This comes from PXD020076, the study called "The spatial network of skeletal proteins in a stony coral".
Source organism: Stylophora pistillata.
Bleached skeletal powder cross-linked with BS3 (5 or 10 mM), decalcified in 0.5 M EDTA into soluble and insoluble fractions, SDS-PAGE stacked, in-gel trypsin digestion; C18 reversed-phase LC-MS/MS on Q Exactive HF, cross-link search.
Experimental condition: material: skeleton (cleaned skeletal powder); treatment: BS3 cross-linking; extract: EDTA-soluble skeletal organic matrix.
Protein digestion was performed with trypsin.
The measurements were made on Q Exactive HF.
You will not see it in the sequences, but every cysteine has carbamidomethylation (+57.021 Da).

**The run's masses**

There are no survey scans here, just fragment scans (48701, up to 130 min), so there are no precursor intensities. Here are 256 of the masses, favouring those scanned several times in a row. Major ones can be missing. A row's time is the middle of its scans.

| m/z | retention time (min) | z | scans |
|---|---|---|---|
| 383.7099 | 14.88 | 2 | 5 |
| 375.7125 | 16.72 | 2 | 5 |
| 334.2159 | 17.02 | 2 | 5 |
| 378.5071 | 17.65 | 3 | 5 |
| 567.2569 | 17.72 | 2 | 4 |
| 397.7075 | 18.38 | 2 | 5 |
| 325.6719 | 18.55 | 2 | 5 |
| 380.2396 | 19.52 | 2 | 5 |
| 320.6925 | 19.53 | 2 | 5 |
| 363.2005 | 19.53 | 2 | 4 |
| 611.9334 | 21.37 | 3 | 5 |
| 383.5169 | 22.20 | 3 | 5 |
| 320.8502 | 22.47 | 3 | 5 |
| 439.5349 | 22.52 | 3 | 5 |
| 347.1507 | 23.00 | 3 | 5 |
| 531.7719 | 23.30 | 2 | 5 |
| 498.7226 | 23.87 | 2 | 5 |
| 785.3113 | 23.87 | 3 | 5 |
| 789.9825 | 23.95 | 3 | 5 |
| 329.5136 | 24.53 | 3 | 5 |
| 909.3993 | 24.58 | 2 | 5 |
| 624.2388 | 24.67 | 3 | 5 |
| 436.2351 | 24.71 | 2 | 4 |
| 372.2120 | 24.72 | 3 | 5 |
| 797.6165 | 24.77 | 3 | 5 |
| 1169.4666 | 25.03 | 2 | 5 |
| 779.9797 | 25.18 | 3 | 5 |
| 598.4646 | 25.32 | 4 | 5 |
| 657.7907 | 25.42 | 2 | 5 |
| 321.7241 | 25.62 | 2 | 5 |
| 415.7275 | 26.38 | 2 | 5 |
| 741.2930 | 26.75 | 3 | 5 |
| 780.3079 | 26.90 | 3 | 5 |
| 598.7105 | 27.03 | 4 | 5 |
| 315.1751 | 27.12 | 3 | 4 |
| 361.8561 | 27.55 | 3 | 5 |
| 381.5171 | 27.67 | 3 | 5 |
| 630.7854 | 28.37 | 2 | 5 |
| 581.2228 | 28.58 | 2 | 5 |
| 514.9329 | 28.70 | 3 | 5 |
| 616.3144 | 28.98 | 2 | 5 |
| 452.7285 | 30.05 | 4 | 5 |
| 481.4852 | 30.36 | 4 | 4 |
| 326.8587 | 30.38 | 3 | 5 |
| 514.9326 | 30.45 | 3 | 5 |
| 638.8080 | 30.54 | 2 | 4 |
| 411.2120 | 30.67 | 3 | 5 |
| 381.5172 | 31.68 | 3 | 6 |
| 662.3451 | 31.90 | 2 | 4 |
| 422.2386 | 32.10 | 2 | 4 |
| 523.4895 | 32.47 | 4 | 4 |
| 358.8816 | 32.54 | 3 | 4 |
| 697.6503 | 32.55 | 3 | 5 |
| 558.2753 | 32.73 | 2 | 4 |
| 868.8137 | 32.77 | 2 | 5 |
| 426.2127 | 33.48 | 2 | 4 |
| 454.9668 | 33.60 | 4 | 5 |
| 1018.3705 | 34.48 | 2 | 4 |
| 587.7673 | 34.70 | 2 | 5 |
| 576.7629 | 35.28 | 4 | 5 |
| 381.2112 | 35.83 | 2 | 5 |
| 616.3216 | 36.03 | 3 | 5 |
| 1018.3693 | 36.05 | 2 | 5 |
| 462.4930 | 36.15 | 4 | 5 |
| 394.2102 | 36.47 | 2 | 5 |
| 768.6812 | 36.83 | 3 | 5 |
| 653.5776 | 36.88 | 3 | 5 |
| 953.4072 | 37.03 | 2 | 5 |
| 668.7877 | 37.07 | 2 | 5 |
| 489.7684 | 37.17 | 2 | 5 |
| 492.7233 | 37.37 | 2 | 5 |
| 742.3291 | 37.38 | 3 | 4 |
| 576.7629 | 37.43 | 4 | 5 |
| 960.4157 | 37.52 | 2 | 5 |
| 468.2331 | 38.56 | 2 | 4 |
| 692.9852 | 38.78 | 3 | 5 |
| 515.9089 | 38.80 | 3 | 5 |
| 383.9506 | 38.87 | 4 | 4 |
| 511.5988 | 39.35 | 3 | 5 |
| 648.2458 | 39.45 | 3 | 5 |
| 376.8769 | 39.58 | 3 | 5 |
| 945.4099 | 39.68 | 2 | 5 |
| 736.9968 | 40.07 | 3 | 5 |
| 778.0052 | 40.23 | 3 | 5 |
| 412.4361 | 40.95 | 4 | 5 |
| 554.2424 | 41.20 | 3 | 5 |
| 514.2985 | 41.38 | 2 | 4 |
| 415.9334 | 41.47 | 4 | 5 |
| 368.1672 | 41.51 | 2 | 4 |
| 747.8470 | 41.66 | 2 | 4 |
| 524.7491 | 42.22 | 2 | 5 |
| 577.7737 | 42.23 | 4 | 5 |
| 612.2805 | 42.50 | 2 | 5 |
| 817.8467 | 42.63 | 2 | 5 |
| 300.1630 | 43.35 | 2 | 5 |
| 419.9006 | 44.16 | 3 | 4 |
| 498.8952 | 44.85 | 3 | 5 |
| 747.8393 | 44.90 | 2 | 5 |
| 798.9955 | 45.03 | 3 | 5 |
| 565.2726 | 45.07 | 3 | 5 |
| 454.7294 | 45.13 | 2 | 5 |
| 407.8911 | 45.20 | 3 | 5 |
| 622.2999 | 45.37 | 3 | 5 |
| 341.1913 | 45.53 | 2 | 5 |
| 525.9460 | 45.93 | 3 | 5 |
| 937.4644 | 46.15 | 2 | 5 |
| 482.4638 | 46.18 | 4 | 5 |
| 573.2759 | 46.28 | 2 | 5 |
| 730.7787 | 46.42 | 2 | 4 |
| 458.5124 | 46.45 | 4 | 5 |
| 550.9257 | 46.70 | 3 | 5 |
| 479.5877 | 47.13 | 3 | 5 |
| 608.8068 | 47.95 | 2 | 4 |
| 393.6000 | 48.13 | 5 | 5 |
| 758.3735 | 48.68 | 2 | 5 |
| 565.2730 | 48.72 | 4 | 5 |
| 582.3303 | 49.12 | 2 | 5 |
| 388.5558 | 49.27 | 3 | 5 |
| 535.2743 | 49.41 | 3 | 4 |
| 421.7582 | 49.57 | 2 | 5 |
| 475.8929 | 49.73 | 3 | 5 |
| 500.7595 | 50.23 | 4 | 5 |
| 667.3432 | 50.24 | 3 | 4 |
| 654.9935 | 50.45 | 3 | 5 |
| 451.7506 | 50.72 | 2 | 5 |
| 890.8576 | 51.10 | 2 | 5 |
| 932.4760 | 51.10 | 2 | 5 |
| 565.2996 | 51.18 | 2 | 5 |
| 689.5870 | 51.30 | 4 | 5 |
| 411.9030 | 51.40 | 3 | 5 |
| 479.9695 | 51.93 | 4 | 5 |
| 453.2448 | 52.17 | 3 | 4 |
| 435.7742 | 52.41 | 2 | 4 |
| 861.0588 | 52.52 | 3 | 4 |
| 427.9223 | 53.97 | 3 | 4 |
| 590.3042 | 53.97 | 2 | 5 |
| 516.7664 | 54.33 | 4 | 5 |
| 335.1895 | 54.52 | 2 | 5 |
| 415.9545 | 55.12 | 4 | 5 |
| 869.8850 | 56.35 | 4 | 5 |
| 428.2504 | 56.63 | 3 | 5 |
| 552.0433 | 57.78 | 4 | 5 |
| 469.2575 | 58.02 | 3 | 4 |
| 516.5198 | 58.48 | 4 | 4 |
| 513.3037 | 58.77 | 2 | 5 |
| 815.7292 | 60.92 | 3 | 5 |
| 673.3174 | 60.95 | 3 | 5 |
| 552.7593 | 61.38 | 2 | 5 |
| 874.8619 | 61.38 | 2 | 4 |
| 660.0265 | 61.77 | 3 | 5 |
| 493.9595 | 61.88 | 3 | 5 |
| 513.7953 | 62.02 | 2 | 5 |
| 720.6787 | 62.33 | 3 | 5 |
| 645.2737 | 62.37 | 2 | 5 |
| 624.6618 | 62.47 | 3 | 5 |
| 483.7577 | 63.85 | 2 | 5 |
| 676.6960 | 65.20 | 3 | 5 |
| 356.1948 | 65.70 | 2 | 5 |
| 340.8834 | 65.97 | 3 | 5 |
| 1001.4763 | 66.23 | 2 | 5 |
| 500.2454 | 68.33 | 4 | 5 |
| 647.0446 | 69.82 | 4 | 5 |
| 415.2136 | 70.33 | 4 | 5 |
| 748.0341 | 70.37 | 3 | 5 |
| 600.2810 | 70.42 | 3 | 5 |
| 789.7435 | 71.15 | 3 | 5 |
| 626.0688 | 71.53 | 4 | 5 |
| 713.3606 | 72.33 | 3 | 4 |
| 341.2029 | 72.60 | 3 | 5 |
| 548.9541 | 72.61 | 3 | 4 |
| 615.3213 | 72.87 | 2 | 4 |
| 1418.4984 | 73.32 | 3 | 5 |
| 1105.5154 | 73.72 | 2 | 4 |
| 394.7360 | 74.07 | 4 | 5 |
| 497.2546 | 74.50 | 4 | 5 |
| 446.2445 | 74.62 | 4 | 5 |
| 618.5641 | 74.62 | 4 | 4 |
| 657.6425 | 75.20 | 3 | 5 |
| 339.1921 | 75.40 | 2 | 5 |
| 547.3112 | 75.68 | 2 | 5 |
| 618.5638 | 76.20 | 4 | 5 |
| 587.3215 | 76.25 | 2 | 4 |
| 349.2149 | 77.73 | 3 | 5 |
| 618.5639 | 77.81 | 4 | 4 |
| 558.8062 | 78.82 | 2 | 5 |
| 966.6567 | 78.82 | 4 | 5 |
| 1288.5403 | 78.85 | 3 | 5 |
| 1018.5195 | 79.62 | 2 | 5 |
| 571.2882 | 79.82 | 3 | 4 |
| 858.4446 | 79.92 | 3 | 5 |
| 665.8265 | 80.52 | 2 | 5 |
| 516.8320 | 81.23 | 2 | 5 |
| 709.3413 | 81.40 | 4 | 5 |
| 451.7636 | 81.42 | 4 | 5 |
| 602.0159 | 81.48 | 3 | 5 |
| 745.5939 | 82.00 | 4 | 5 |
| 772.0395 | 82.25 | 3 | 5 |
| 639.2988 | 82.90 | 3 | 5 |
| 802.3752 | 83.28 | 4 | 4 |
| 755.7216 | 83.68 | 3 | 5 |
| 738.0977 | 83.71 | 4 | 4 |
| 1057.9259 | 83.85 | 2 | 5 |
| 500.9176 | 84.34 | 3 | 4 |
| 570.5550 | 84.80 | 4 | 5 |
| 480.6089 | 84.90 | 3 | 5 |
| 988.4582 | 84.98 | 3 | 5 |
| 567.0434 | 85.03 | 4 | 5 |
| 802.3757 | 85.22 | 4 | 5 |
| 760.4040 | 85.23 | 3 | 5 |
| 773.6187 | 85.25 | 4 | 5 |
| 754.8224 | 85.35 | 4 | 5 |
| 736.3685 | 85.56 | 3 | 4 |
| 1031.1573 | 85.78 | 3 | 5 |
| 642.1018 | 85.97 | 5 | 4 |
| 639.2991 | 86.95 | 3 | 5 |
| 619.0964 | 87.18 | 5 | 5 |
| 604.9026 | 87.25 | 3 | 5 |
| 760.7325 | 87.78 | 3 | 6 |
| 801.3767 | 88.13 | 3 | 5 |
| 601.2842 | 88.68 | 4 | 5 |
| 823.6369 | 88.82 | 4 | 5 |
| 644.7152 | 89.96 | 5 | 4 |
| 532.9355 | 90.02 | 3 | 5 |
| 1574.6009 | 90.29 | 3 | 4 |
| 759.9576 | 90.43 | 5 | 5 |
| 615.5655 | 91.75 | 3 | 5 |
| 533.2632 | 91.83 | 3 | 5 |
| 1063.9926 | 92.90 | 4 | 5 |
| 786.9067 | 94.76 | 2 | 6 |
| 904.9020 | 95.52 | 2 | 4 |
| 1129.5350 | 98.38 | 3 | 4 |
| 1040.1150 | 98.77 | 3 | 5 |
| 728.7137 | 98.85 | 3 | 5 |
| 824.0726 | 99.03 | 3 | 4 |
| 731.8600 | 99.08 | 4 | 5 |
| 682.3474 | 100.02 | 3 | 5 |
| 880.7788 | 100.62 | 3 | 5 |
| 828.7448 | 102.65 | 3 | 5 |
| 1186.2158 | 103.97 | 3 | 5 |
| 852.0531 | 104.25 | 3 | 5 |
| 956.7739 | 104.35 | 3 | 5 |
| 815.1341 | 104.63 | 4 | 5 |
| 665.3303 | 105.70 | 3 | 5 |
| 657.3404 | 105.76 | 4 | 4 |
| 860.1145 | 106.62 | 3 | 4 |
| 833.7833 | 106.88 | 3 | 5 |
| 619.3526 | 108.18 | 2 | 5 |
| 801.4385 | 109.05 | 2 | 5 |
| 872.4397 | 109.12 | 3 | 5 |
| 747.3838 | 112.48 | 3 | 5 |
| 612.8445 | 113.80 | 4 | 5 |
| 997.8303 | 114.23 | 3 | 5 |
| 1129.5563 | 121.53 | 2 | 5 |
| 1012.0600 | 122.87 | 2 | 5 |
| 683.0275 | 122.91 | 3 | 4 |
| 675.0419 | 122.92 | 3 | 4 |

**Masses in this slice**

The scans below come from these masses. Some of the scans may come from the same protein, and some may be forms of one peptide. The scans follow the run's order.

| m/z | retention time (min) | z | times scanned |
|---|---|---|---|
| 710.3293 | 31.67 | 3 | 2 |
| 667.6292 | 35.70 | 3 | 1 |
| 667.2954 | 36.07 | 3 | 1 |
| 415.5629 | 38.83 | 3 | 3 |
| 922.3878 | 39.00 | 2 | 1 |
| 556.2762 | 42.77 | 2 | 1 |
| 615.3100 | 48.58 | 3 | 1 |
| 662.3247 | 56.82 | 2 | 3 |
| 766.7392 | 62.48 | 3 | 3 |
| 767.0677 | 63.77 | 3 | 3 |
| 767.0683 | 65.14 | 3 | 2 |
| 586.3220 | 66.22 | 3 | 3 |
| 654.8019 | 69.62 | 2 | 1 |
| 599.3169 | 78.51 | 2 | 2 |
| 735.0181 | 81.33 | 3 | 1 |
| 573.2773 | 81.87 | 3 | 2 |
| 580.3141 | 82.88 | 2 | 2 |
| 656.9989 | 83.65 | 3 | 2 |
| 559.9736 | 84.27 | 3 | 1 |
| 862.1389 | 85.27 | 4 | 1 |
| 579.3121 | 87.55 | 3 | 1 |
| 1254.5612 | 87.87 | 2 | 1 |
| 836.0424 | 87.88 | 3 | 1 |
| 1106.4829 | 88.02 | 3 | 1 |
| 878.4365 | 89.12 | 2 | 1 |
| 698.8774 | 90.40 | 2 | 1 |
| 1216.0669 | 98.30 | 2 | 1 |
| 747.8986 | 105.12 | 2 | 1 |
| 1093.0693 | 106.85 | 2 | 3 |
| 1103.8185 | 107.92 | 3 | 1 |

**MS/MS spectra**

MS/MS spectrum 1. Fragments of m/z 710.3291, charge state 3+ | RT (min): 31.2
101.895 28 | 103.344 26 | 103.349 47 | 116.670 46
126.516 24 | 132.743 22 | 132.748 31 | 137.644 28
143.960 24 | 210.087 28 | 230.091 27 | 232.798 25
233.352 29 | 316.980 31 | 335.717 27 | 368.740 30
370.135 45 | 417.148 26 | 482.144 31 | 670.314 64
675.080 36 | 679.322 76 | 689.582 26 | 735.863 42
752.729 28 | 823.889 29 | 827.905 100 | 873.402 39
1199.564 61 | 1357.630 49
What it could be:
#1 QSGN(+0.98)SPSIGTGPTADHTTGSQK, long shot
#2 Q(+0.98)SGNSPSIGTGPTADHTTGSQK, long shot
Explained peaks for the leading candidate:
  370.14 b4-H2O
  670.31 y14-H2O++
  679.32 y14++
  735.86 y15++
  827.91 y17++
  873.40 y8
  1199.56 y12
  1357.63 y14

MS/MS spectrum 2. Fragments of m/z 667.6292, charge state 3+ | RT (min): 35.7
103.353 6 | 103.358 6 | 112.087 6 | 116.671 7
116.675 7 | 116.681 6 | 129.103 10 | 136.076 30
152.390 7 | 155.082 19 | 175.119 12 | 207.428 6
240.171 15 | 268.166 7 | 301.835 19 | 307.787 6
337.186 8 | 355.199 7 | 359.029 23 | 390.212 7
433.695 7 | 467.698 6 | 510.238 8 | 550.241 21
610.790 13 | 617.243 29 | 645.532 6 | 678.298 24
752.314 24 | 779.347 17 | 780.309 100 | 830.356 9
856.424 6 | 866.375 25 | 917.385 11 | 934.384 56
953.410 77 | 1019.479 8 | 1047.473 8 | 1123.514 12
What it could be:
#1 RQDCGYPGISSTQCQSR at M+1, near certain
Explained peaks:
  112.09 immonium R-NH3
  136.08 immonium Y
  155.08 int. PG
  175.12 y1
  268.17 int. PGI
  355.20 int. PGIS
  390.21 y3
  433.70 y7++
  467.70 b8++
  550.24 y4
  610.79 y11++
  617.24 b5
  678.30 y5
  752.31 a6
  779.35 y6
  780.31 b6
  866.38 y7
  934.38 b8
  953.41 y8
  1019.48 a9
  1047.47 b9
  1123.51 y10

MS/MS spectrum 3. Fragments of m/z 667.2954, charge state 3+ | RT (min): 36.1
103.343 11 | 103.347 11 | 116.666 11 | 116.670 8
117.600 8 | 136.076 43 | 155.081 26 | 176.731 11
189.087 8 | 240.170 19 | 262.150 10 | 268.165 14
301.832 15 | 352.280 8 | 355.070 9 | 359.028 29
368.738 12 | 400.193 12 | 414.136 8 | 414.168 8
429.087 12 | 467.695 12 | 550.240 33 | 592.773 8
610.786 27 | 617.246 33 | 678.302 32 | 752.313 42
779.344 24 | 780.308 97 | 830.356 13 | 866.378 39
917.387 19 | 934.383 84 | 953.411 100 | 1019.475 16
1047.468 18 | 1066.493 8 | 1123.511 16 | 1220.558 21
What it could be:
#1 RQDCGYPGISSTQCQSR, near certain
Explained peaks:
  136.08 immonium Y
  155.08 int. PG
  189.09 int. ST
  262.15 y2
  268.17 int. PGI
  400.19 b3
  467.70 b8++
  550.24 y4
  610.79 y11++
  617.25 b5
  678.30 y5
  752.31 a6
  779.34 y6
  780.31 b6
  866.38 y7
  934.38 b8
  953.41 y8
  1019.48 a9
  1047.47 b9
  1066.49 y9
  1123.51 y10
  1220.56 y11

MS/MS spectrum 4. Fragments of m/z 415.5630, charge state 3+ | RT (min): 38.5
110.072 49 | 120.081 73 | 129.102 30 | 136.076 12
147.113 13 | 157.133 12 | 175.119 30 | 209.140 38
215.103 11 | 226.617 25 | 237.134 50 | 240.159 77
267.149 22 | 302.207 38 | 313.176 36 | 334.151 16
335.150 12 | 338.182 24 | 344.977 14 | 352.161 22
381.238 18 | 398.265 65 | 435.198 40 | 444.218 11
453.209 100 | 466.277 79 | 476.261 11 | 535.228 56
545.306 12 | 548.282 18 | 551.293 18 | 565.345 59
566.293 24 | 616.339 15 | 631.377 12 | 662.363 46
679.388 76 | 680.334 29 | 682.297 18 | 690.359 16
What it could be:
#1 HVDTLNVYRK, near certain
Explained peaks:
  110.07 immonium H
  129.10 y1-H2O
  136.08 immonium Y
  147.11 y1
  209.14 a2
  215.10 int. VD
  237.13 b2
  334.15 b3-H2O
  352.16 b3
  435.20 b4-H2O
  453.21 b4
  466.28 y3
  545.31 y9-H2O++
  548.28 b5-H2O
  565.35 y4
  566.29 b5
  662.36 y5-NH3
  679.39 y5
  680.33 b6

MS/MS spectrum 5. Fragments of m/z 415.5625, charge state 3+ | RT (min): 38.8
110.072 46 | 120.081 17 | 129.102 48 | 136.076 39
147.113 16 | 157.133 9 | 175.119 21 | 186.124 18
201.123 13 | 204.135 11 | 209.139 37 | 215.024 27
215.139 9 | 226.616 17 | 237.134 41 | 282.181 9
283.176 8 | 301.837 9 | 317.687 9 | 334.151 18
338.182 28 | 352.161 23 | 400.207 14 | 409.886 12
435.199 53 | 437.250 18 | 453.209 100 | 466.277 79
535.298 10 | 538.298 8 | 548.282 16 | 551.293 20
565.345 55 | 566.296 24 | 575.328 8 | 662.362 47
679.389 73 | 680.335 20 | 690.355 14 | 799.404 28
Same precursor as scan 4 and at about the same time. Recurring here: that scan's b3, b4, b5, b6, y1, y3, y4 and y5.
What it could be:
#1 HVDTLNVYRK, near certain
Explained peaks:
  110.07 immonium H
  129.10 y1-H2O
  136.08 immonium Y
  147.11 y1
  209.14 a2
  215.14 int. TL
  237.13 b2
  283.18 y4++
  334.15 b3-H2O
  352.16 b3
  409.89 prec-NH3+++
  435.20 b4-H2O
  453.21 b4
  466.28 y3
  538.30 a5
  548.28 b5-H2O
  565.35 y4
  566.30 b5
  662.36 y5-NH3
  679.39 y5
  680.34 b6

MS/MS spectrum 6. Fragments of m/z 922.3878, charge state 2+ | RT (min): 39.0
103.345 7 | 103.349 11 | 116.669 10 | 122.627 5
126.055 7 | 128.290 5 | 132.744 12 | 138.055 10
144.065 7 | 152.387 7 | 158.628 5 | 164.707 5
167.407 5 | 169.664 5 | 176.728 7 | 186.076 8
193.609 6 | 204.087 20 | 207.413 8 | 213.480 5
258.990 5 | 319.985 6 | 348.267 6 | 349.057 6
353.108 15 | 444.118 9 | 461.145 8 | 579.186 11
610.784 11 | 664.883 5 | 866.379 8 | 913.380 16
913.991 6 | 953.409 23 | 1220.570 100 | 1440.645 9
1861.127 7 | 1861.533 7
Compared with scan 3, this peptide measures about 156.10 Da lighter. Recurring here: scan 3's y7, y8, y11 and y11++. Shifted by that mass: scan 3's b5 to 461.15 (b4 here).
What it could be:
#1 QDCGYPGISSTQCQSR, very likely
Explained peaks:
  444.12 b4-NH3
  461.15 b4
  610.78 y11++
  866.38 y7
  913.38 prec-H2O++
  953.41 y8
  1220.57 y11
  1440.65 y13

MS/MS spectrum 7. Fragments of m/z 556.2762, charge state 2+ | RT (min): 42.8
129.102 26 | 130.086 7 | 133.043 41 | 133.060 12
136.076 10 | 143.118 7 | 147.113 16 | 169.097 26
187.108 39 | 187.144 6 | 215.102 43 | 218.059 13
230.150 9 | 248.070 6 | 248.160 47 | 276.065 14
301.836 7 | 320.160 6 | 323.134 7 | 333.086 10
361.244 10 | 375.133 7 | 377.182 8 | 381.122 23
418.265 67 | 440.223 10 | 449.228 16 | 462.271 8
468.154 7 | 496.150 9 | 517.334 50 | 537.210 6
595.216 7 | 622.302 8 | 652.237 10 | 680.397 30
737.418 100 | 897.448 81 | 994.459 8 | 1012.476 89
What it could be:
#1 VDCGYVGITK, near certain
Explained peaks:
  129.10 y1-H2O
  130.09 y1-NH3
  133.04 immonium C(cam)
  136.08 immonium Y
  147.11 y1
  187.11 a2
  215.10 b2
  218.06 int. CG
  230.15 y2-H2O
  248.07 int. DC-CO
  248.16 y2
  276.07 int. DC
  320.16 int. GYV
  333.09 int. DCG
  361.24 y3
  375.13 b3
  377.18 int. GYVG
  381.12 int. CGY
  418.27 y4
  440.22 y8-H2O++
  449.23 y8++
  496.15 int. DCGY
  517.33 y5
  595.22 b5
  680.40 y6
  737.42 y7
  897.45 y8
  994.46 y9-H2O
  1012.48 y9

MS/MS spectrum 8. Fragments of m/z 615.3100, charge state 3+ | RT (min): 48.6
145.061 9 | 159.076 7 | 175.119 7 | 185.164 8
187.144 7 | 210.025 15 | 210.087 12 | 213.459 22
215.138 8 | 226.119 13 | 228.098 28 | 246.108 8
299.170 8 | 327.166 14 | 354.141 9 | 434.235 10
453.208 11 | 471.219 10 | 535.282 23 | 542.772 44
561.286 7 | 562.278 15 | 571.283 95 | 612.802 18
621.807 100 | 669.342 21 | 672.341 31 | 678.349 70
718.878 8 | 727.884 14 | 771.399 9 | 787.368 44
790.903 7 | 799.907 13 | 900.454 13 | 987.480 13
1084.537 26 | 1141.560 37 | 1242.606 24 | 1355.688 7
What it could be:
#1 GSTGSVLTGPSIDHTTGTR, near certain
Explained peaks:
  145.06 b2
  159.08 int. TG
  175.12 y1
  187.14 int. LT-CO
  215.14 int. LT
  228.10 b3-H2O
  246.11 b3
  354.14 int. DHT
  434.24 y4
  453.21 int. SIDH
  471.22 b6-H2O
  535.28 y5
  542.77 y10++
  562.28 y11-H2O++
  571.28 y11++
  612.80 y12-H2O++
  621.81 y12++
  669.34 y13-H2O++
  672.34 y6
  678.35 y13++
  718.88 y14-H2O++
  727.88 y14++
  771.40 y15++
  787.37 y7
  790.90 y16-H2O++
  799.91 y16++
  900.45 y8
  987.48 y9
  1084.54 y10
  1141.56 y11
  1242.61 y12
  1355.69 y13

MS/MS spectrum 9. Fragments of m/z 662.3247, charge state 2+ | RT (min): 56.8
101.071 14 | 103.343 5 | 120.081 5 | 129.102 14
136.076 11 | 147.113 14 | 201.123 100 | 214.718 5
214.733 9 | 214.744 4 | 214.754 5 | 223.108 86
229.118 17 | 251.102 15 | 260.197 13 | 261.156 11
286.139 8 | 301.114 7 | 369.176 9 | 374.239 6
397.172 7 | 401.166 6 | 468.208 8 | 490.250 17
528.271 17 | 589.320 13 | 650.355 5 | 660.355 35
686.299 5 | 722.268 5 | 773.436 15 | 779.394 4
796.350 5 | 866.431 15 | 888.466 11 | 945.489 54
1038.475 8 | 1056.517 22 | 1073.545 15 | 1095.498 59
What it could be:
#1 SYQGDIAVDDLK, near certain
Explained peaks:
  101.07 immonium Q
  129.10 y1-H2O
  136.08 immonium Y
  147.11 y1
  201.12 int. DI-CO
  223.11 a2
  229.12 int. DI
  251.10 b2
  260.20 y2
  286.14 int. GDI
  301.11 int. QGD
  401.17 int. AVDD
  490.25 y4
  528.27 y10-H2O++
  589.32 y5
  660.36 y6
  773.44 y7
  888.47 y8
  945.49 y9
  1056.52 y10-NH3
  1073.55 y10

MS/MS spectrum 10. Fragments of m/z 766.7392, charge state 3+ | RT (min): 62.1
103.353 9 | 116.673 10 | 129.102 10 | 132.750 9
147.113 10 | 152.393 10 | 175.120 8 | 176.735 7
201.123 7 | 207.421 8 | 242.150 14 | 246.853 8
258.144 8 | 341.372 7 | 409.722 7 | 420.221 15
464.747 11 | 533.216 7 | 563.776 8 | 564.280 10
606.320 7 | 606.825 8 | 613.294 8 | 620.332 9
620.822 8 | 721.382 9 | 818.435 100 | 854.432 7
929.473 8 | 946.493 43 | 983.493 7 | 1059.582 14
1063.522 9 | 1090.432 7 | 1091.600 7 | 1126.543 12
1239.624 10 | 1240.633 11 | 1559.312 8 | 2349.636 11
What it could be:
#1 SPNDKAQLQSGLIQPTTVTSGR, very likely
Explained peaks:
  175.12 y1
  201.12 int. TV
  242.15 int. QL
  258.14 int. SGL
  409.72 y8++
  420.22 y4
  464.75 y9-H2O++
  563.78 b11++
  564.28 b11++ M+1
  606.83 y12-NH3++
  613.29 b6
  620.33 y6
  721.38 y7
  818.44 y8
  854.43 b8
  929.47 y9-NH3
  946.49 y9
  1059.58 y10
  1126.54 b11
  1239.62 b12
  1240.63 b12 M+1

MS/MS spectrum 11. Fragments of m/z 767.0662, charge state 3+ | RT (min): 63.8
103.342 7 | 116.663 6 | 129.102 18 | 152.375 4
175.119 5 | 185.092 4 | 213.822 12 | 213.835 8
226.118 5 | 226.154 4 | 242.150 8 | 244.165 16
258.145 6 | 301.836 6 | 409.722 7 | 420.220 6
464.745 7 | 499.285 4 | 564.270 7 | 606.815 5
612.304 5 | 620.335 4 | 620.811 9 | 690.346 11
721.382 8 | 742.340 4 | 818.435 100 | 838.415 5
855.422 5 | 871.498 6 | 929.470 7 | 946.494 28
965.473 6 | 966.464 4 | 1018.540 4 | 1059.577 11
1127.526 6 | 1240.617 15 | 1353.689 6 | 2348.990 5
Relative to scan 10, the neutral mass is about 0.98 Da heavier. Recurring here: scan 10's y1, y4, y6, y7, y8, y8++, y9 and y10. Moved by the same mass, divided by the ion's charge: scan 10's b8 to 855.42, b11 to 1127.53, b11++ to 564.27, b12 to 1240.62.
What it could be:
#1 SPN(+0.98)DKAQLQSGLIQPTTVTSGR, likely
#2 SPNDKAQ(+0.98)LQSGLIQPTTVTSGR, long shot
Explained peaks for the leading candidate:
  175.12 y1
  185.09 b2
  226.12 int. QP
  242.15 int. QL
  258.15 int. SGL
  409.72 y8++
  420.22 y4
  464.75 y9-H2O++
  564.27 b11++
  612.30 b12-NH3++
  620.34 y6
  620.81 b12++
  721.38 y7
  742.34 b7
  818.44 y8
  855.42 b8
  929.47 y9-NH3
  946.49 y9
  965.47 b9-H2O
  1059.58 y10
  1127.53 b11
  1240.62 b12
  1353.69 b13

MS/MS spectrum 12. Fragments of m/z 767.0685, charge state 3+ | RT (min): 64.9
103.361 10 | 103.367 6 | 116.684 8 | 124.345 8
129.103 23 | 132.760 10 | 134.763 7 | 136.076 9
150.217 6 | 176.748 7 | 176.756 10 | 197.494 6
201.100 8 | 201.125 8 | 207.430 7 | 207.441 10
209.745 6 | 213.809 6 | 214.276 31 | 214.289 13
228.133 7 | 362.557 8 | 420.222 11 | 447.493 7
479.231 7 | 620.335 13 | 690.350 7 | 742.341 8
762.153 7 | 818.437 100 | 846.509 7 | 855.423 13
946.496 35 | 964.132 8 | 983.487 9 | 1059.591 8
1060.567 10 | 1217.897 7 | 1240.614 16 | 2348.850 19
Against scan 10, the neutral mass is about 0.99 Da heavier. The peaks in common include scan 10's y4, y6, y8, y9 and y10. Shifted by that mass: scan 10's b8 to 855.42, b12 to 1240.61.
What it could be:
#1 SPN(+0.98)DKAQLQSGLIQPTTVTSGR, likely
#2 SPNDKAQ(+0.98)LQSGLIQPTTVTSGR, long shot
Explained peaks for the leading candidate:
  201.13 int. TV
  420.22 y4
  620.34 y6
  742.34 b7
  818.44 y8
  855.42 b8
  946.50 y9
  983.49 b9
  1059.59 y10
  1240.61 b12

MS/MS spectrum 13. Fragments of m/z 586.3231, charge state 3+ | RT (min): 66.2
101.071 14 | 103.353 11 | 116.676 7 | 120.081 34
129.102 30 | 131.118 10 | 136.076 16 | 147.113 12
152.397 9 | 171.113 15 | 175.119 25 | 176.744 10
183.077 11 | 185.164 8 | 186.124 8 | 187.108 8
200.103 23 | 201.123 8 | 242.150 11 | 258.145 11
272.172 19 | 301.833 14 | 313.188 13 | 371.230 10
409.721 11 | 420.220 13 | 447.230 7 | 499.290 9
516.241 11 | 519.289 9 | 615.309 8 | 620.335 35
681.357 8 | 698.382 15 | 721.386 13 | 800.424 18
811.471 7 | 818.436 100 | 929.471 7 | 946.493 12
Against scan 10, this peptide measures about 541.25 Da lighter. Recurring here: that scan's y1, y4, y6, y7, y8, y8++ and y9. Shifted by that mass: that scan's b8 to 313.19 (b3 here), b12 to 698.38 (b7 here).
What it could be:
#1 AQLQSGLIQPTTVTSGR, near certain
Explained peaks:
  101.07 immonium Q
  171.11 int. GL
  175.12 y1
  183.08 b2-NH3
  200.10 b2
  201.12 int. TV
  242.15 int. QL
  258.15 int. SGL
  313.19 b3
  371.23 int. SGLI
  409.72 y8++
  420.22 y4
  519.29 y5
  620.34 y6
  681.36 b7-NH3
  698.38 b7
  721.39 y7
  800.42 y8-H2O
  811.47 b8
  818.44 y8
  929.47 y9-NH3
  946.49 y9

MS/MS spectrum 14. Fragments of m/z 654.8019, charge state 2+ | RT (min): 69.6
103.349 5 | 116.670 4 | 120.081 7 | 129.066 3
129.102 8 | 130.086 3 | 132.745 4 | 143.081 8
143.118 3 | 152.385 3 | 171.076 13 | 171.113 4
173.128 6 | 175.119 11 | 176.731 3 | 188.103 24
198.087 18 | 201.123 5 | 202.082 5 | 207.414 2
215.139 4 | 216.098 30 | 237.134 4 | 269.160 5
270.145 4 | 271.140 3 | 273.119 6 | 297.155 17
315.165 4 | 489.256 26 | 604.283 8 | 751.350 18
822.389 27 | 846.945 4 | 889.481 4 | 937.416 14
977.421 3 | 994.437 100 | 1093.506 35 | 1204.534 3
What it could be:
#1 NTVGDAFDWQR, near certain
Explained peaks:
  120.08 immonium F
  173.13 int. TV-CO
  175.12 y1
  188.10 a2
  198.09 b2-H2O
  201.12 int. TV
  216.10 b2
  297.16 b3-H2O
  315.17 b3
  489.26 y3
  604.28 y4
  751.35 y5
  822.39 y6
  937.42 y7
  994.44 y8
  1093.51 y9

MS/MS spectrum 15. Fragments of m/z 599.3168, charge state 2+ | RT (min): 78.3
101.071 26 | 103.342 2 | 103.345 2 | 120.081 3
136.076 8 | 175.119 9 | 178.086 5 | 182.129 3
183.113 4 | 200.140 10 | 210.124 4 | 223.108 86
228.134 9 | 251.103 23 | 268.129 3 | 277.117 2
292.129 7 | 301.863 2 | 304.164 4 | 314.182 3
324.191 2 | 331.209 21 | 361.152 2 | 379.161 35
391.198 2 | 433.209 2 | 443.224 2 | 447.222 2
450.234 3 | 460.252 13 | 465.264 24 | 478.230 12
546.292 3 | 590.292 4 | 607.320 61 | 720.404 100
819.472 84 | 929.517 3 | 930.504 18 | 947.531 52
What it could be:
#1 SYQVVFEAVR, likely
Explained peaks:
  101.07 immonium Q
  120.08 immonium F
  136.08 immonium Y
  175.12 y1
  200.14 int. QV-CO
  223.11 a2
  228.13 int. QV
  251.10 b2
  277.12 int. FE
  292.13 int. YQ
  361.15 b3-H2O
  379.16 b3
  391.20 int. YQV
  447.22 int. VFEA
  450.23 a4
  465.26 y8-H2O++
  478.23 b4
  720.40 y6
  819.47 y7
  929.52 y8-H2O
  930.50 y8-NH3
  947.53 y8

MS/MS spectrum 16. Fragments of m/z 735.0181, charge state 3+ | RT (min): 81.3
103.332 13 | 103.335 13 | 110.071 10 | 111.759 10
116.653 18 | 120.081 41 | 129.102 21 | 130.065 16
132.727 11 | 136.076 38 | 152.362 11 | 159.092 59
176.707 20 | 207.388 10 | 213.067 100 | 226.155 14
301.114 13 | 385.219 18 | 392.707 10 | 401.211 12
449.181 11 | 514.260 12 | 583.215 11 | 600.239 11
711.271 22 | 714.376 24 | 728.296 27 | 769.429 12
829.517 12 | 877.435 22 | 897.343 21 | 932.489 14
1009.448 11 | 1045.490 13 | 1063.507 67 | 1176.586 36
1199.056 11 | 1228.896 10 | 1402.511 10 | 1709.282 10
What it could be:
#1 QGDQGNQWILGEYTVEHTK, near certain
Explained peaks:
  110.07 immonium H
  129.10 y1-H2O
  136.08 immonium Y
  159.09 immonium W
  301.11 b3
  385.22 y3
  514.26 y4
  583.22 b6-NH3
  600.24 b6
  711.27 b7-NH3
  714.38 y6
  728.30 b7
  877.44 y7
  897.34 b8-NH3
  1009.45 b9-H2O
  1045.49 y9-H2O
  1063.51 y9
  1176.59 y10

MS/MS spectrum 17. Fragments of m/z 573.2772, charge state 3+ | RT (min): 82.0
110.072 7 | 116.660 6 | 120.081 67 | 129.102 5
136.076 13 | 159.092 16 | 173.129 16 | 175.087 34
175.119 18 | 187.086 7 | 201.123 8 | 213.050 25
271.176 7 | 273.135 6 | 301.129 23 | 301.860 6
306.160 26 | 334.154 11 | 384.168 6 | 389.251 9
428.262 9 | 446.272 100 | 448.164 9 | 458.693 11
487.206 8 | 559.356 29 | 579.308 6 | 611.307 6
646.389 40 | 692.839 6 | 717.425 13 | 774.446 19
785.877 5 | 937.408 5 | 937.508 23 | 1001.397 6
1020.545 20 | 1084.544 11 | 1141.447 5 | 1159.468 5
What it could be:
#1 FWYHM(+15.99)YGASIGTLR, near certain
Explained peaks:
  110.07 immonium H
  120.08 immonium F
  136.08 immonium Y
  159.09 immonium W
  173.13 int. SI-CO
  175.12 y1
  201.12 int. SI
  271.18 y2-NH3
  273.14 int. YH-CO
  301.13 int. YH
  306.16 a2
  334.15 b2
  389.25 y3
  428.26 y4-H2O
  446.27 y4
  448.16 int. YHM(+15.99)
  487.21 int. WYH
  559.36 y5
  579.31 y11-CH4SO++
  611.31 y11++
  646.39 y6
  692.84 y12++
  717.43 y7
  774.45 y8
  785.88 y13++
  937.51 y9
  1001.40 b7
  1020.55 y10-CH4SO
  1084.54 y10
  1141.45 b9-H2O
  1159.47 b9

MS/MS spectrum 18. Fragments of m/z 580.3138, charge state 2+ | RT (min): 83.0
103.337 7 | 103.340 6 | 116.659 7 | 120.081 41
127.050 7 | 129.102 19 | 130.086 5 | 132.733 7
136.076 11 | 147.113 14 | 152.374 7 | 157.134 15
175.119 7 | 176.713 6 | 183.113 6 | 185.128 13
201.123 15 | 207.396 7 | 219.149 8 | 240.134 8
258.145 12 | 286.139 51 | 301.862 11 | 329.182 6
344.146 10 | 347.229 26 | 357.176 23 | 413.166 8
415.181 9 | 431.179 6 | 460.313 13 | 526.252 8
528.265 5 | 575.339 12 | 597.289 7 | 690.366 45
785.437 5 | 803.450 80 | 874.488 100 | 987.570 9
What it could be:
#1 GDIALDDISLK, near certain
Explained peaks:
  129.10 y1-H2O
  130.09 y1-NH3
  147.11 y1
  157.13 int. IA-CO
  183.11 int. IS-H2O
  185.13 int. IA
  201.12 int. IS
  258.15 a3
  286.14 b3
  329.18 a4
  344.15 int. LDD
  347.23 y3
  357.18 b4
  415.18 int. ALDD
  431.18 int. DDIS
  460.31 y4
  575.34 y5
  690.37 y6
  785.44 y7-H2O
  803.45 y7
  874.49 y8
  987.57 y9

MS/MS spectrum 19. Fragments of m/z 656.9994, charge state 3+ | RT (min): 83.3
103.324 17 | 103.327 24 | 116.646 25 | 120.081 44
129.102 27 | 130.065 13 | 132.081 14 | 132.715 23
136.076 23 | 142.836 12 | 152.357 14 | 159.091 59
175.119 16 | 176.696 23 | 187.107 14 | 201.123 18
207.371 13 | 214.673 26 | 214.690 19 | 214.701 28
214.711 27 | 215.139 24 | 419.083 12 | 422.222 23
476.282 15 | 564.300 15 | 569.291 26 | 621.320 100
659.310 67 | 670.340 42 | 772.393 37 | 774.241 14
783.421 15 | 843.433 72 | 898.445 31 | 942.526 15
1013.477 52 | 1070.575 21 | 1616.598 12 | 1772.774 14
What it could be:
#1 GRSVSGDIAIDDITFSTSK, near certain
Explained peaks:
  120.08 immonium F
  129.10 y1-H2O
  159.09 y3-H2O++
  187.11 int. SV
  215.14 int. IT
  422.22 y4
  569.29 y5
  659.31 b7
  670.34 y6
  772.39 b8
  783.42 y7
  843.43 b9
  898.45 y8
  1013.48 y9

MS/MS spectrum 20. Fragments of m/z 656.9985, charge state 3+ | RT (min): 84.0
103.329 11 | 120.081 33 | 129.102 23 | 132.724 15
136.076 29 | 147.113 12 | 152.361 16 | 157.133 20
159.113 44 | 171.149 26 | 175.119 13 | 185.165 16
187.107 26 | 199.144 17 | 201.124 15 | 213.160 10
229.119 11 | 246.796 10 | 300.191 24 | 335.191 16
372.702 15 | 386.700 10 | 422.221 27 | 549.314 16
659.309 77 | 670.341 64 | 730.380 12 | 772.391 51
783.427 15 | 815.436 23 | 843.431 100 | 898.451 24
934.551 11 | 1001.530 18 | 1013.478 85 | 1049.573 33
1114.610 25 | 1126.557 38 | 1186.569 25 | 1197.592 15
Same precursor as scan 19. Shared peaks include that scan's b7, b8, b9, y4, y6, y7, y8 and y9.
What it could be:
#1 GRSVSGDIAIDDITFSTSK, near certain
Explained peaks:
  120.08 immonium F
  129.10 y1-H2O
  147.11 y1
  159.11 int. SV-CO
  187.11 int. SV
  201.12 int. DI-CO
  229.12 int. DI
  335.19 y3
  386.70 b8++
  422.22 y4
  659.31 b7
  670.34 y6
  772.39 b8
  783.43 y7
  815.44 a9
  843.43 b9
  898.45 y8
  1013.48 y9
  1126.56 y10
  1186.57 b12
  1197.59 y11

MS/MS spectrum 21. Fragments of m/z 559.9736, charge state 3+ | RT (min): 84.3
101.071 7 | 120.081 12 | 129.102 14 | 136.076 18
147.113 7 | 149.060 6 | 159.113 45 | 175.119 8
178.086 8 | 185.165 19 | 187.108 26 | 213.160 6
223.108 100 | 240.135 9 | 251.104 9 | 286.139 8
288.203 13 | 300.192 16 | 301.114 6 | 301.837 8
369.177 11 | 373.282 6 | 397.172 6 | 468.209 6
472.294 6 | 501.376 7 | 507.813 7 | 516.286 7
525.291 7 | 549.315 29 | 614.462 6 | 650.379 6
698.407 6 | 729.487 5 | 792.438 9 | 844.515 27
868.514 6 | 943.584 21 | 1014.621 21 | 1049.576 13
Against scan 9, this peptide measures about 354.26 Da heavier. Shared peaks include that scan's b2 and y1. Shifted by that mass: scan 9's y2 to 614.46 (y5 here), y4 to 844.52 (y7 here), y5 to 943.58 (y8 here), y6 to 1014.62 (y9 here).
What it could be:
#1 SYQGDIAVDDLKLIK, near certain
Explained peaks:
  101.07 immonium Q
  129.10 y1-H2O
  136.08 immonium Y
  147.11 y1
  223.11 a2
  251.10 b2
  286.14 int. GDI
  301.11 int. QGD
  373.28 y3
  472.29 y8++
  501.38 y4
  507.81 y9++
  614.46 y5
  650.38 y12++
  729.49 y6
  844.52 y7
  943.58 y8
  1014.62 y9

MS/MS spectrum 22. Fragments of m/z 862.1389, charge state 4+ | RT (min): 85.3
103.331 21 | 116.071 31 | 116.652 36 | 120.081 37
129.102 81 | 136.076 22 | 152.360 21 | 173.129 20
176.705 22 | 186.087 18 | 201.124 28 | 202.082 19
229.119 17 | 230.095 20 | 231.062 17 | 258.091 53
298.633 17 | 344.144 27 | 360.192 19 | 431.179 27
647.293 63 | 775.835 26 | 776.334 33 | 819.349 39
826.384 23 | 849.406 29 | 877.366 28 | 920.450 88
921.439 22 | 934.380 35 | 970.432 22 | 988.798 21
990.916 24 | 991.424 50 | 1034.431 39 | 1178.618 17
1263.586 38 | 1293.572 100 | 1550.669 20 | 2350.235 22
What it could be:
#1 GQSYKGDIAIDDLSLDDSPCPPEGSCDFEKK at M+2, very likely
Explained peaks:
  120.08 immonium F
  129.10 y1-H2O
  136.08 immonium Y
  173.13 int. LS-CO
  186.09 b2
  201.12 int. LS
  229.12 int. DI
  230.10 int. PC-CO
  231.06 int. DD
  258.09 int. PC
  344.14 int. IDD
  431.18 int. DDLS
  647.29 y11++
  775.84 y13++
  776.33 y13++ M+1
  819.35 y14++
  826.38 y6
  849.41 b8
  920.45 b9
  934.38 y16++
  970.43 y8
  990.92 y17++
  991.42 y17++ M+1
  1034.43 y18++
  1263.59 b12
  1293.57 y11
  1550.67 y13

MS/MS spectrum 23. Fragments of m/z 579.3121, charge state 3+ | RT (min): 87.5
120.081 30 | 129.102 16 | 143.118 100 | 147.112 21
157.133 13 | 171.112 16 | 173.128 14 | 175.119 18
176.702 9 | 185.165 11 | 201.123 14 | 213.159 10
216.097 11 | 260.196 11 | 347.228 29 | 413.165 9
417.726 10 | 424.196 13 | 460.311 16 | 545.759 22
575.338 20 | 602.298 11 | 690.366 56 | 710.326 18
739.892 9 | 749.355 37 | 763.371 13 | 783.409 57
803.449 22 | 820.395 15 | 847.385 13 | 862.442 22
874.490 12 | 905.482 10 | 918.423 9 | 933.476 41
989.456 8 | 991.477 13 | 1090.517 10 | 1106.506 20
Compared with scan 18, the neutral mass is about 576.30 Da heavier. The peaks in common include that scan's y1, y3, y4, y5, y6, y7 and y8. Shifted by that mass: that scan's b3 to 862.44 (b8 here), b4 to 933.48 (b9 here).
What it could be:
#1 GISYRGDIALDDISLK, near certain
Explained peaks:
  129.10 y1-H2O
  143.12 a2
  147.11 y1
  171.11 b2
  173.13 int. IS-CO
  201.12 int. IS
  260.20 y2
  347.23 y3
  460.31 y4
  575.34 y5
  690.37 y6
  739.89 y13++
  749.36 b7
  783.41 y14++
  803.45 y7
  862.44 b8
  874.49 y8
  905.48 a9
  933.48 b9

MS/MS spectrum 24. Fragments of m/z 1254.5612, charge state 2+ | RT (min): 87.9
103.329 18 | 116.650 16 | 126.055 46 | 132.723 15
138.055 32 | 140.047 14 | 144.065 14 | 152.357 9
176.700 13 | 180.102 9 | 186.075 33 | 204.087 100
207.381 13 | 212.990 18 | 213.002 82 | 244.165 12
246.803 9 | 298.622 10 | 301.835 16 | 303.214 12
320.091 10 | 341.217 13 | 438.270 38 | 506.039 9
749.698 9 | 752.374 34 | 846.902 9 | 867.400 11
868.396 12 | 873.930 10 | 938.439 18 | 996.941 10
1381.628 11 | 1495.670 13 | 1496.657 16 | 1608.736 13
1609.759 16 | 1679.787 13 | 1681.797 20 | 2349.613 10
What it could be:
#1 GSSYM(+15.99)GDIALDDLDVADGPCPPPK at M+2, very likely
Explained peaks:
  244.17 y2
  320.09 int. M(+15.99)GD
  341.22 y3
  438.27 y4
  752.37 y7
  867.40 y8
  938.44 y9
  1495.67 y14
  1679.79 y16

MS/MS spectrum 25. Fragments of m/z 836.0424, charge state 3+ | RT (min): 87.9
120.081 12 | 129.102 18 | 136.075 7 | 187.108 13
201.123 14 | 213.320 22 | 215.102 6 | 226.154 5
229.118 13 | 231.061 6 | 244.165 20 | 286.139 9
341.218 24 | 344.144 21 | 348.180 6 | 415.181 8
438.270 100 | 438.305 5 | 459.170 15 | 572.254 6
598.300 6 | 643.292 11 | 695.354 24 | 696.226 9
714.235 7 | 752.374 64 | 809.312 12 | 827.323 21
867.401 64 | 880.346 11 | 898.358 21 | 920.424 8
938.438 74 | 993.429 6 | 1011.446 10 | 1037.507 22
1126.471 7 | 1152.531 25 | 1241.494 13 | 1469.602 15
What it could be:
#1 GSSYM(+15.99)GDIALDDLDVADGPCPPPK, near certain
Explained peaks:
  129.10 y1-H2O
  136.08 immonium Y
  187.11 int. DV-CO
  201.12 int. DI-CO
  215.10 int. DV
  226.15 y2-H2O
  229.12 int. DI
  231.06 int. DD
  244.17 y2
  286.14 int. GDI
  341.22 y3
  344.14 int. LDD
  348.18 y6++
  415.18 int. ALDD
  438.27 y4
  459.17 int. DDLD
  598.30 y5
  695.35 y6
  696.23 b7-H2O
  714.24 b7
  752.37 y7
  809.31 b8-H2O
  827.32 b8
  867.40 y8
  880.35 b9-H2O
  898.36 b9
  920.42 y9-H2O
  938.44 y9
  993.43 b10-H2O
  1011.45 b10
  1037.51 y10
  1126.47 b11
  1152.53 y11
  1241.49 b12
  1469.60 b14

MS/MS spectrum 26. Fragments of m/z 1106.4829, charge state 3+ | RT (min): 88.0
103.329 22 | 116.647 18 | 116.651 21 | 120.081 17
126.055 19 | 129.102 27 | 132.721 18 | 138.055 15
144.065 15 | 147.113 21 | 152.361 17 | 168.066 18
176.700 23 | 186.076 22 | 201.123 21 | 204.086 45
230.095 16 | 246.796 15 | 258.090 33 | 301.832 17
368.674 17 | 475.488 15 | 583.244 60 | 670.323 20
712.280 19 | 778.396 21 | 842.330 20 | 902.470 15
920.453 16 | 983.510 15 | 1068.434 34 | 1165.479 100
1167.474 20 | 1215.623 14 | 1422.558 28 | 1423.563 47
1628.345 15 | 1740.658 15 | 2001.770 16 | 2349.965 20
What it could be:
#1 GQSYKGDIAIDDLSLDDSPCPPEGSCDFEK at M+2, toss-up
Explained peaks:
  120.08 immonium F
  129.10 y1-H2O
  147.11 y1
  583.24 y10++
  842.33 y7
  920.45 b9
  1068.43 y9
  1165.48 y10
  1422.56 y12
  1423.56 y12 M+1

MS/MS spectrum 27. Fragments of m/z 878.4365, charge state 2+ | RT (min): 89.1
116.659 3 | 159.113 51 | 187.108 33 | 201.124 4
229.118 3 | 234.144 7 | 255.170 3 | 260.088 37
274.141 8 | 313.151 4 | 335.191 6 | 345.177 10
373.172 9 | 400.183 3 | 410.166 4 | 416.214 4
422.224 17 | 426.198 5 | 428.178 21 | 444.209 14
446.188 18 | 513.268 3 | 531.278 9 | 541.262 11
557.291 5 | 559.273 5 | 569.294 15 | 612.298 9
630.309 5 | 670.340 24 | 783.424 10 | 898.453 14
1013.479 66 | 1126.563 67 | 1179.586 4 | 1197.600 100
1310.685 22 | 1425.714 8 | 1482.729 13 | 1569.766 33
Relative to scan 20, the neutral mass is about 213.12 Da lighter. The peaks in common include that scan's y3, y4, y6, y7, y8, y9, y10 and y11. Shifted by that mass: that scan's b7 to 446.19 (b5 here), b8 to 559.27 (b6 here), b9 to 630.31 (b7 here).
What it could be:
#1 SVSGDIAIDDITFSTSK, near certain
Explained peaks:
  159.11 a2
  187.11 b2
  201.12 int. DI-CO
  229.12 int. DI
  234.14 y2
  260.09 int. SGD
  274.14 b3
  313.15 b4-H2O
  335.19 y3
  373.17 int. SGDI
  422.22 y4
  428.18 b5-H2O
  446.19 b5
  531.28 a6
  541.26 b6-H2O
  559.27 b6
  569.29 y5
  612.30 b7-H2O
  630.31 b7
  670.34 y6
  783.42 y7
  898.45 y8
  1013.48 y9
  1126.56 y10
  1179.59 y11-H2O
  1197.60 y11
  1310.69 y12
  1425.71 y13
  1482.73 y14
  1569.77 y15

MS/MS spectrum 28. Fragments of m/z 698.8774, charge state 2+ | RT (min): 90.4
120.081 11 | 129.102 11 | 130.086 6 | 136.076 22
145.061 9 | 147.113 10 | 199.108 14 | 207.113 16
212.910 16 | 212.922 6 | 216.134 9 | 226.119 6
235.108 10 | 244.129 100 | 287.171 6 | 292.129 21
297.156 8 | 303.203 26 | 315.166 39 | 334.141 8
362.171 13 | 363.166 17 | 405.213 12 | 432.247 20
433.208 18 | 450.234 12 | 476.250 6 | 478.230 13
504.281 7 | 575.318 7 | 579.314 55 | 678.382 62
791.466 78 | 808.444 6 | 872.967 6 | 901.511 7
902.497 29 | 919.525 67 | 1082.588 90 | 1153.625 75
What it could be:
#1 SGVAYQIVFEGVK, near certain
Explained peaks:
  120.08 immonium F
  129.10 y1-H2O
  130.09 y1-NH3
  136.08 immonium Y
  145.06 b2
  147.11 y1
  207.11 int. AY-CO
  216.13 a3
  226.12 b3-H2O
  235.11 int. AY
  244.13 b3
  287.17 a4
  292.13 int. YQ
  297.16 b4-H2O
  303.20 y3
  315.17 b4
  334.14 int. FEG
  363.17 int. AYQ
  405.21 int. YQI
  432.25 y4
  433.21 int. VFEG
  450.23 a5
  476.25 int. AYQI
  478.23 b5
  504.28 int. YQIV
  579.31 y5
  678.38 y6
  791.47 y7
  901.51 y8-H2O
  902.50 y8-NH3
  919.53 y8
  1082.59 y9
  1153.63 y10

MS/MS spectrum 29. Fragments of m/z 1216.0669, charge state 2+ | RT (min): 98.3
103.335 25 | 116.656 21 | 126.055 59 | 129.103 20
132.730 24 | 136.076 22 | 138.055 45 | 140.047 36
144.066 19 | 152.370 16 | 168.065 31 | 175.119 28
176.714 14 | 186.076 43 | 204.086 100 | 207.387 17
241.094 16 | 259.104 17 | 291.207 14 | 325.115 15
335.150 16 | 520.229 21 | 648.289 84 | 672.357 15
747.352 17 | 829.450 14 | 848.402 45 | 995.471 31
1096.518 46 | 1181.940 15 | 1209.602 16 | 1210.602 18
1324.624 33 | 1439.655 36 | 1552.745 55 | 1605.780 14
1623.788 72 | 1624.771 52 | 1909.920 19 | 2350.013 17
What it could be: unknown

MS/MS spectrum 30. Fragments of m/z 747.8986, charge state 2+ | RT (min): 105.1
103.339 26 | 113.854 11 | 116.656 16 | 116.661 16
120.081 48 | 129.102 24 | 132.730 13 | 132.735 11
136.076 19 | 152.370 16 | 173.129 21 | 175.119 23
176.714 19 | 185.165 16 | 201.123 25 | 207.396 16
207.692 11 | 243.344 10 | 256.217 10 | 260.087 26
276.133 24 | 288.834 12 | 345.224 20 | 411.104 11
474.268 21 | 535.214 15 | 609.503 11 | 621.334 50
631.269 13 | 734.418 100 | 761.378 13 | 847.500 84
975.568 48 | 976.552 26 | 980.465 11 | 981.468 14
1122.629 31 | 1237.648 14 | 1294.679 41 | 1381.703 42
What it could be:
#1 ISGDFQILFEGIR, near certain
Explained peaks:
  120.08 immonium F
  173.13 a2
  175.12 y1
  201.12 b2
  260.09 int. SGD
  276.13 int. FQ
  345.22 y3
  474.27 y4
  621.33 y5
  631.27 b6-NH3
  734.42 y6
  761.38 b7
  847.50 y7
  975.57 y8
  1122.63 y9
  1237.65 y10
  1294.68 y11
  1381.70 y12

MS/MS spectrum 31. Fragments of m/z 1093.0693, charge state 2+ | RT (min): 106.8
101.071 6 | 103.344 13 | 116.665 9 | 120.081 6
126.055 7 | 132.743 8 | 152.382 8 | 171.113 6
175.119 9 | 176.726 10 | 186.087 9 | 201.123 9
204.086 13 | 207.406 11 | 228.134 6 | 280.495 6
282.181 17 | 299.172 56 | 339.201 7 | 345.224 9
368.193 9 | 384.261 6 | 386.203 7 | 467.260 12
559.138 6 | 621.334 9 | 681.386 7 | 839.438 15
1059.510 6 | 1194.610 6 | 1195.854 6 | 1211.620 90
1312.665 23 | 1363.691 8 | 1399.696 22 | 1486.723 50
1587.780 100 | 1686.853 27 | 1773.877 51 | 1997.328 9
What it could be:
#1 IGQISVTSSTPFQFAFEGIR, near certain
Explained peaks:
  101.07 immonium Q
  120.08 immonium F
  171.11 b2
  175.12 y1
  186.09 int. GQ
  201.12 int. IS
  299.17 b3
  345.22 y3
  386.20 int. GQIS
  621.33 y5
  681.39 b7-H2O
  839.44 y7
  1211.62 y10
  1312.67 y11
  1399.70 y12
  1486.72 y13
  1587.78 y14
  1686.85 y15
  1773.88 y16

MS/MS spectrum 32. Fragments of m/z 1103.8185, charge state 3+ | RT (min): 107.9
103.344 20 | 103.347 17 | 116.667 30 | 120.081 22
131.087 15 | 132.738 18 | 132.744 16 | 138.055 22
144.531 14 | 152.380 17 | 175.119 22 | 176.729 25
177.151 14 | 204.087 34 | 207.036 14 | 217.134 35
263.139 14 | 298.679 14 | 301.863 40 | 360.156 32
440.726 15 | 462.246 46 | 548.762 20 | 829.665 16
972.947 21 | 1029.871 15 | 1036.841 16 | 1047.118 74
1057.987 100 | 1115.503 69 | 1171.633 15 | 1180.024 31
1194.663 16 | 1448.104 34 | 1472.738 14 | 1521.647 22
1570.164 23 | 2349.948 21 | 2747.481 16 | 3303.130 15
What it could be:
#1 AVPFDCNFEN(+0.98)GICSWSQSITDRFDWTR, very likely
Explained peaks:
  120.08 immonium F
  175.12 y1
  360.16 int. PFD
  440.73 y6++
  462.25 y3
  548.76 y8++
  1047.12 y25+++
  1057.99 y17++
  1115.50 y18++
  1180.02 y19++
  1448.10 y23++
  1521.65 y24++
  1570.16 y25++

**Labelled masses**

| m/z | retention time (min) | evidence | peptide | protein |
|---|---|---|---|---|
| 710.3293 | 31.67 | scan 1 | QSGN(+0.98)SPSIGTGPTADHTTGSQK (only a guess) | MALRD1, if the peptide is right |
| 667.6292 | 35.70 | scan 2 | RQDCGYPGISSTQCQSR at M+1 | MALRD1 |
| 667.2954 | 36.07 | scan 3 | RQDCGYPGISSTQCQSR | MALRD1 |
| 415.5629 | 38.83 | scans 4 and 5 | HVDTLNVYRK | MALRD1 |
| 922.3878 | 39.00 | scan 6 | QDCGYPGISSTQCQSR | MALRD1 |
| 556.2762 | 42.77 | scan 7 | VDCGYVGITK | MALRD1 |
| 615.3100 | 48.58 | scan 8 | GSTGSVLTGPSIDHTTGTR | MALRD1 |
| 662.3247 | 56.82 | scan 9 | SYQGDIAVDDLK | MALRD1 |
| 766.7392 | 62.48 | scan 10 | SPNDKAQLQSGLIQPTTVTSGR | MALRD1 |
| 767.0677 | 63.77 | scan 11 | SPN(+0.98)DKAQLQSGLIQPTTVTSGR (site uncertain) | MALRD1 |
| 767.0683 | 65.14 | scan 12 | SPN(+0.98)DKAQLQSGLIQPTTVTSGR (site uncertain) | MALRD1 |
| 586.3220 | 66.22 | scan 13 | AQLQSGLIQPTTVTSGR | MALRD1 |
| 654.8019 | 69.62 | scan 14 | NTVGDAFDWQR | MALRD1 |
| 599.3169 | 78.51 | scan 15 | SYQVVFEAVR (uncertain) | MALRD1, if the peptide is right |
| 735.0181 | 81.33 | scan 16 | QGDQGNQWILGEYTVEHTK | MALRD1 |
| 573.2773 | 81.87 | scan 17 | FWYHM(+15.99)YGASIGTLR | MALRD1 |
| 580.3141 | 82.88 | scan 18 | GDIALDDISLK | MALRD1 |
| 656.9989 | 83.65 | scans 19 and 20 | GRSVSGDIAIDDITFSTSK | MALRD1 |
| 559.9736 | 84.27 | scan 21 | SYQGDIAVDDLKLIK | MALRD1 |
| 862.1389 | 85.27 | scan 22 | GQSYKGDIAIDDLSLDDSPCPPEGSCDFEKK at M+2 | MALRD1 |
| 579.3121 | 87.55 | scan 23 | GISYRGDIALDDISLK | MALRD1 |
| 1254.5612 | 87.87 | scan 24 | GSSYM(+15.99)GDIALDDLDVADGPCPPPK at M+2 | MALRD1 |
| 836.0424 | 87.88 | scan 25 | GSSYM(+15.99)GDIALDDLDVADGPCPPPK | MALRD1 |
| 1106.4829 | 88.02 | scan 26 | GQSYKGDIAIDDLSLDDSPCPPEGSCDFEK at M+2 (uncertain) | MALRD1, if the peptide is right |
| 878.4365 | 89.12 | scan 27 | SVSGDIAIDDITFSTSK | MALRD1 |
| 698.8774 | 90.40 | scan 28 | SGVAYQIVFEGVK | MALRD1 |
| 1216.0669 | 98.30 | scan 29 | not assigned | - |
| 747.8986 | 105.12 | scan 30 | ISGDFQILFEGIR | MALRD1 |
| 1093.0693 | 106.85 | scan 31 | IGQISVTSSTPFQFAFEGIR | MALRD1 |
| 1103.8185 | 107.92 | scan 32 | AVPFDCNFEN(+0.98)GICSWSQSITDRFDWTR | MALRD1 |

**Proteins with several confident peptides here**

- Scans 2, 3, 4, 5, 6, 7, 8, 9, 10, 11, 12, 13, 14, 16, 17, 18, 19, 20, 21, 22, 23, 24, 25, 27, 28, 30, 31 and 32: 22 peptides of MAM and LDL-receptor class A domain-containing protein 1 (MALRD1, A0A2B4S394). These scans cover residues 3075-3101, 3104-3122, 3192-3210, 3221-3236, 3374-3386, 3887-3901, 3991-4004, 4052-4070, 4151-4172, 4184-4193, 4234-4257, 4270-4280, 4386-4429, 4601-4610, 4646-4662 and 4825-4844 of its 9565 residues. Scans 1, 15 and 26 may belong here too.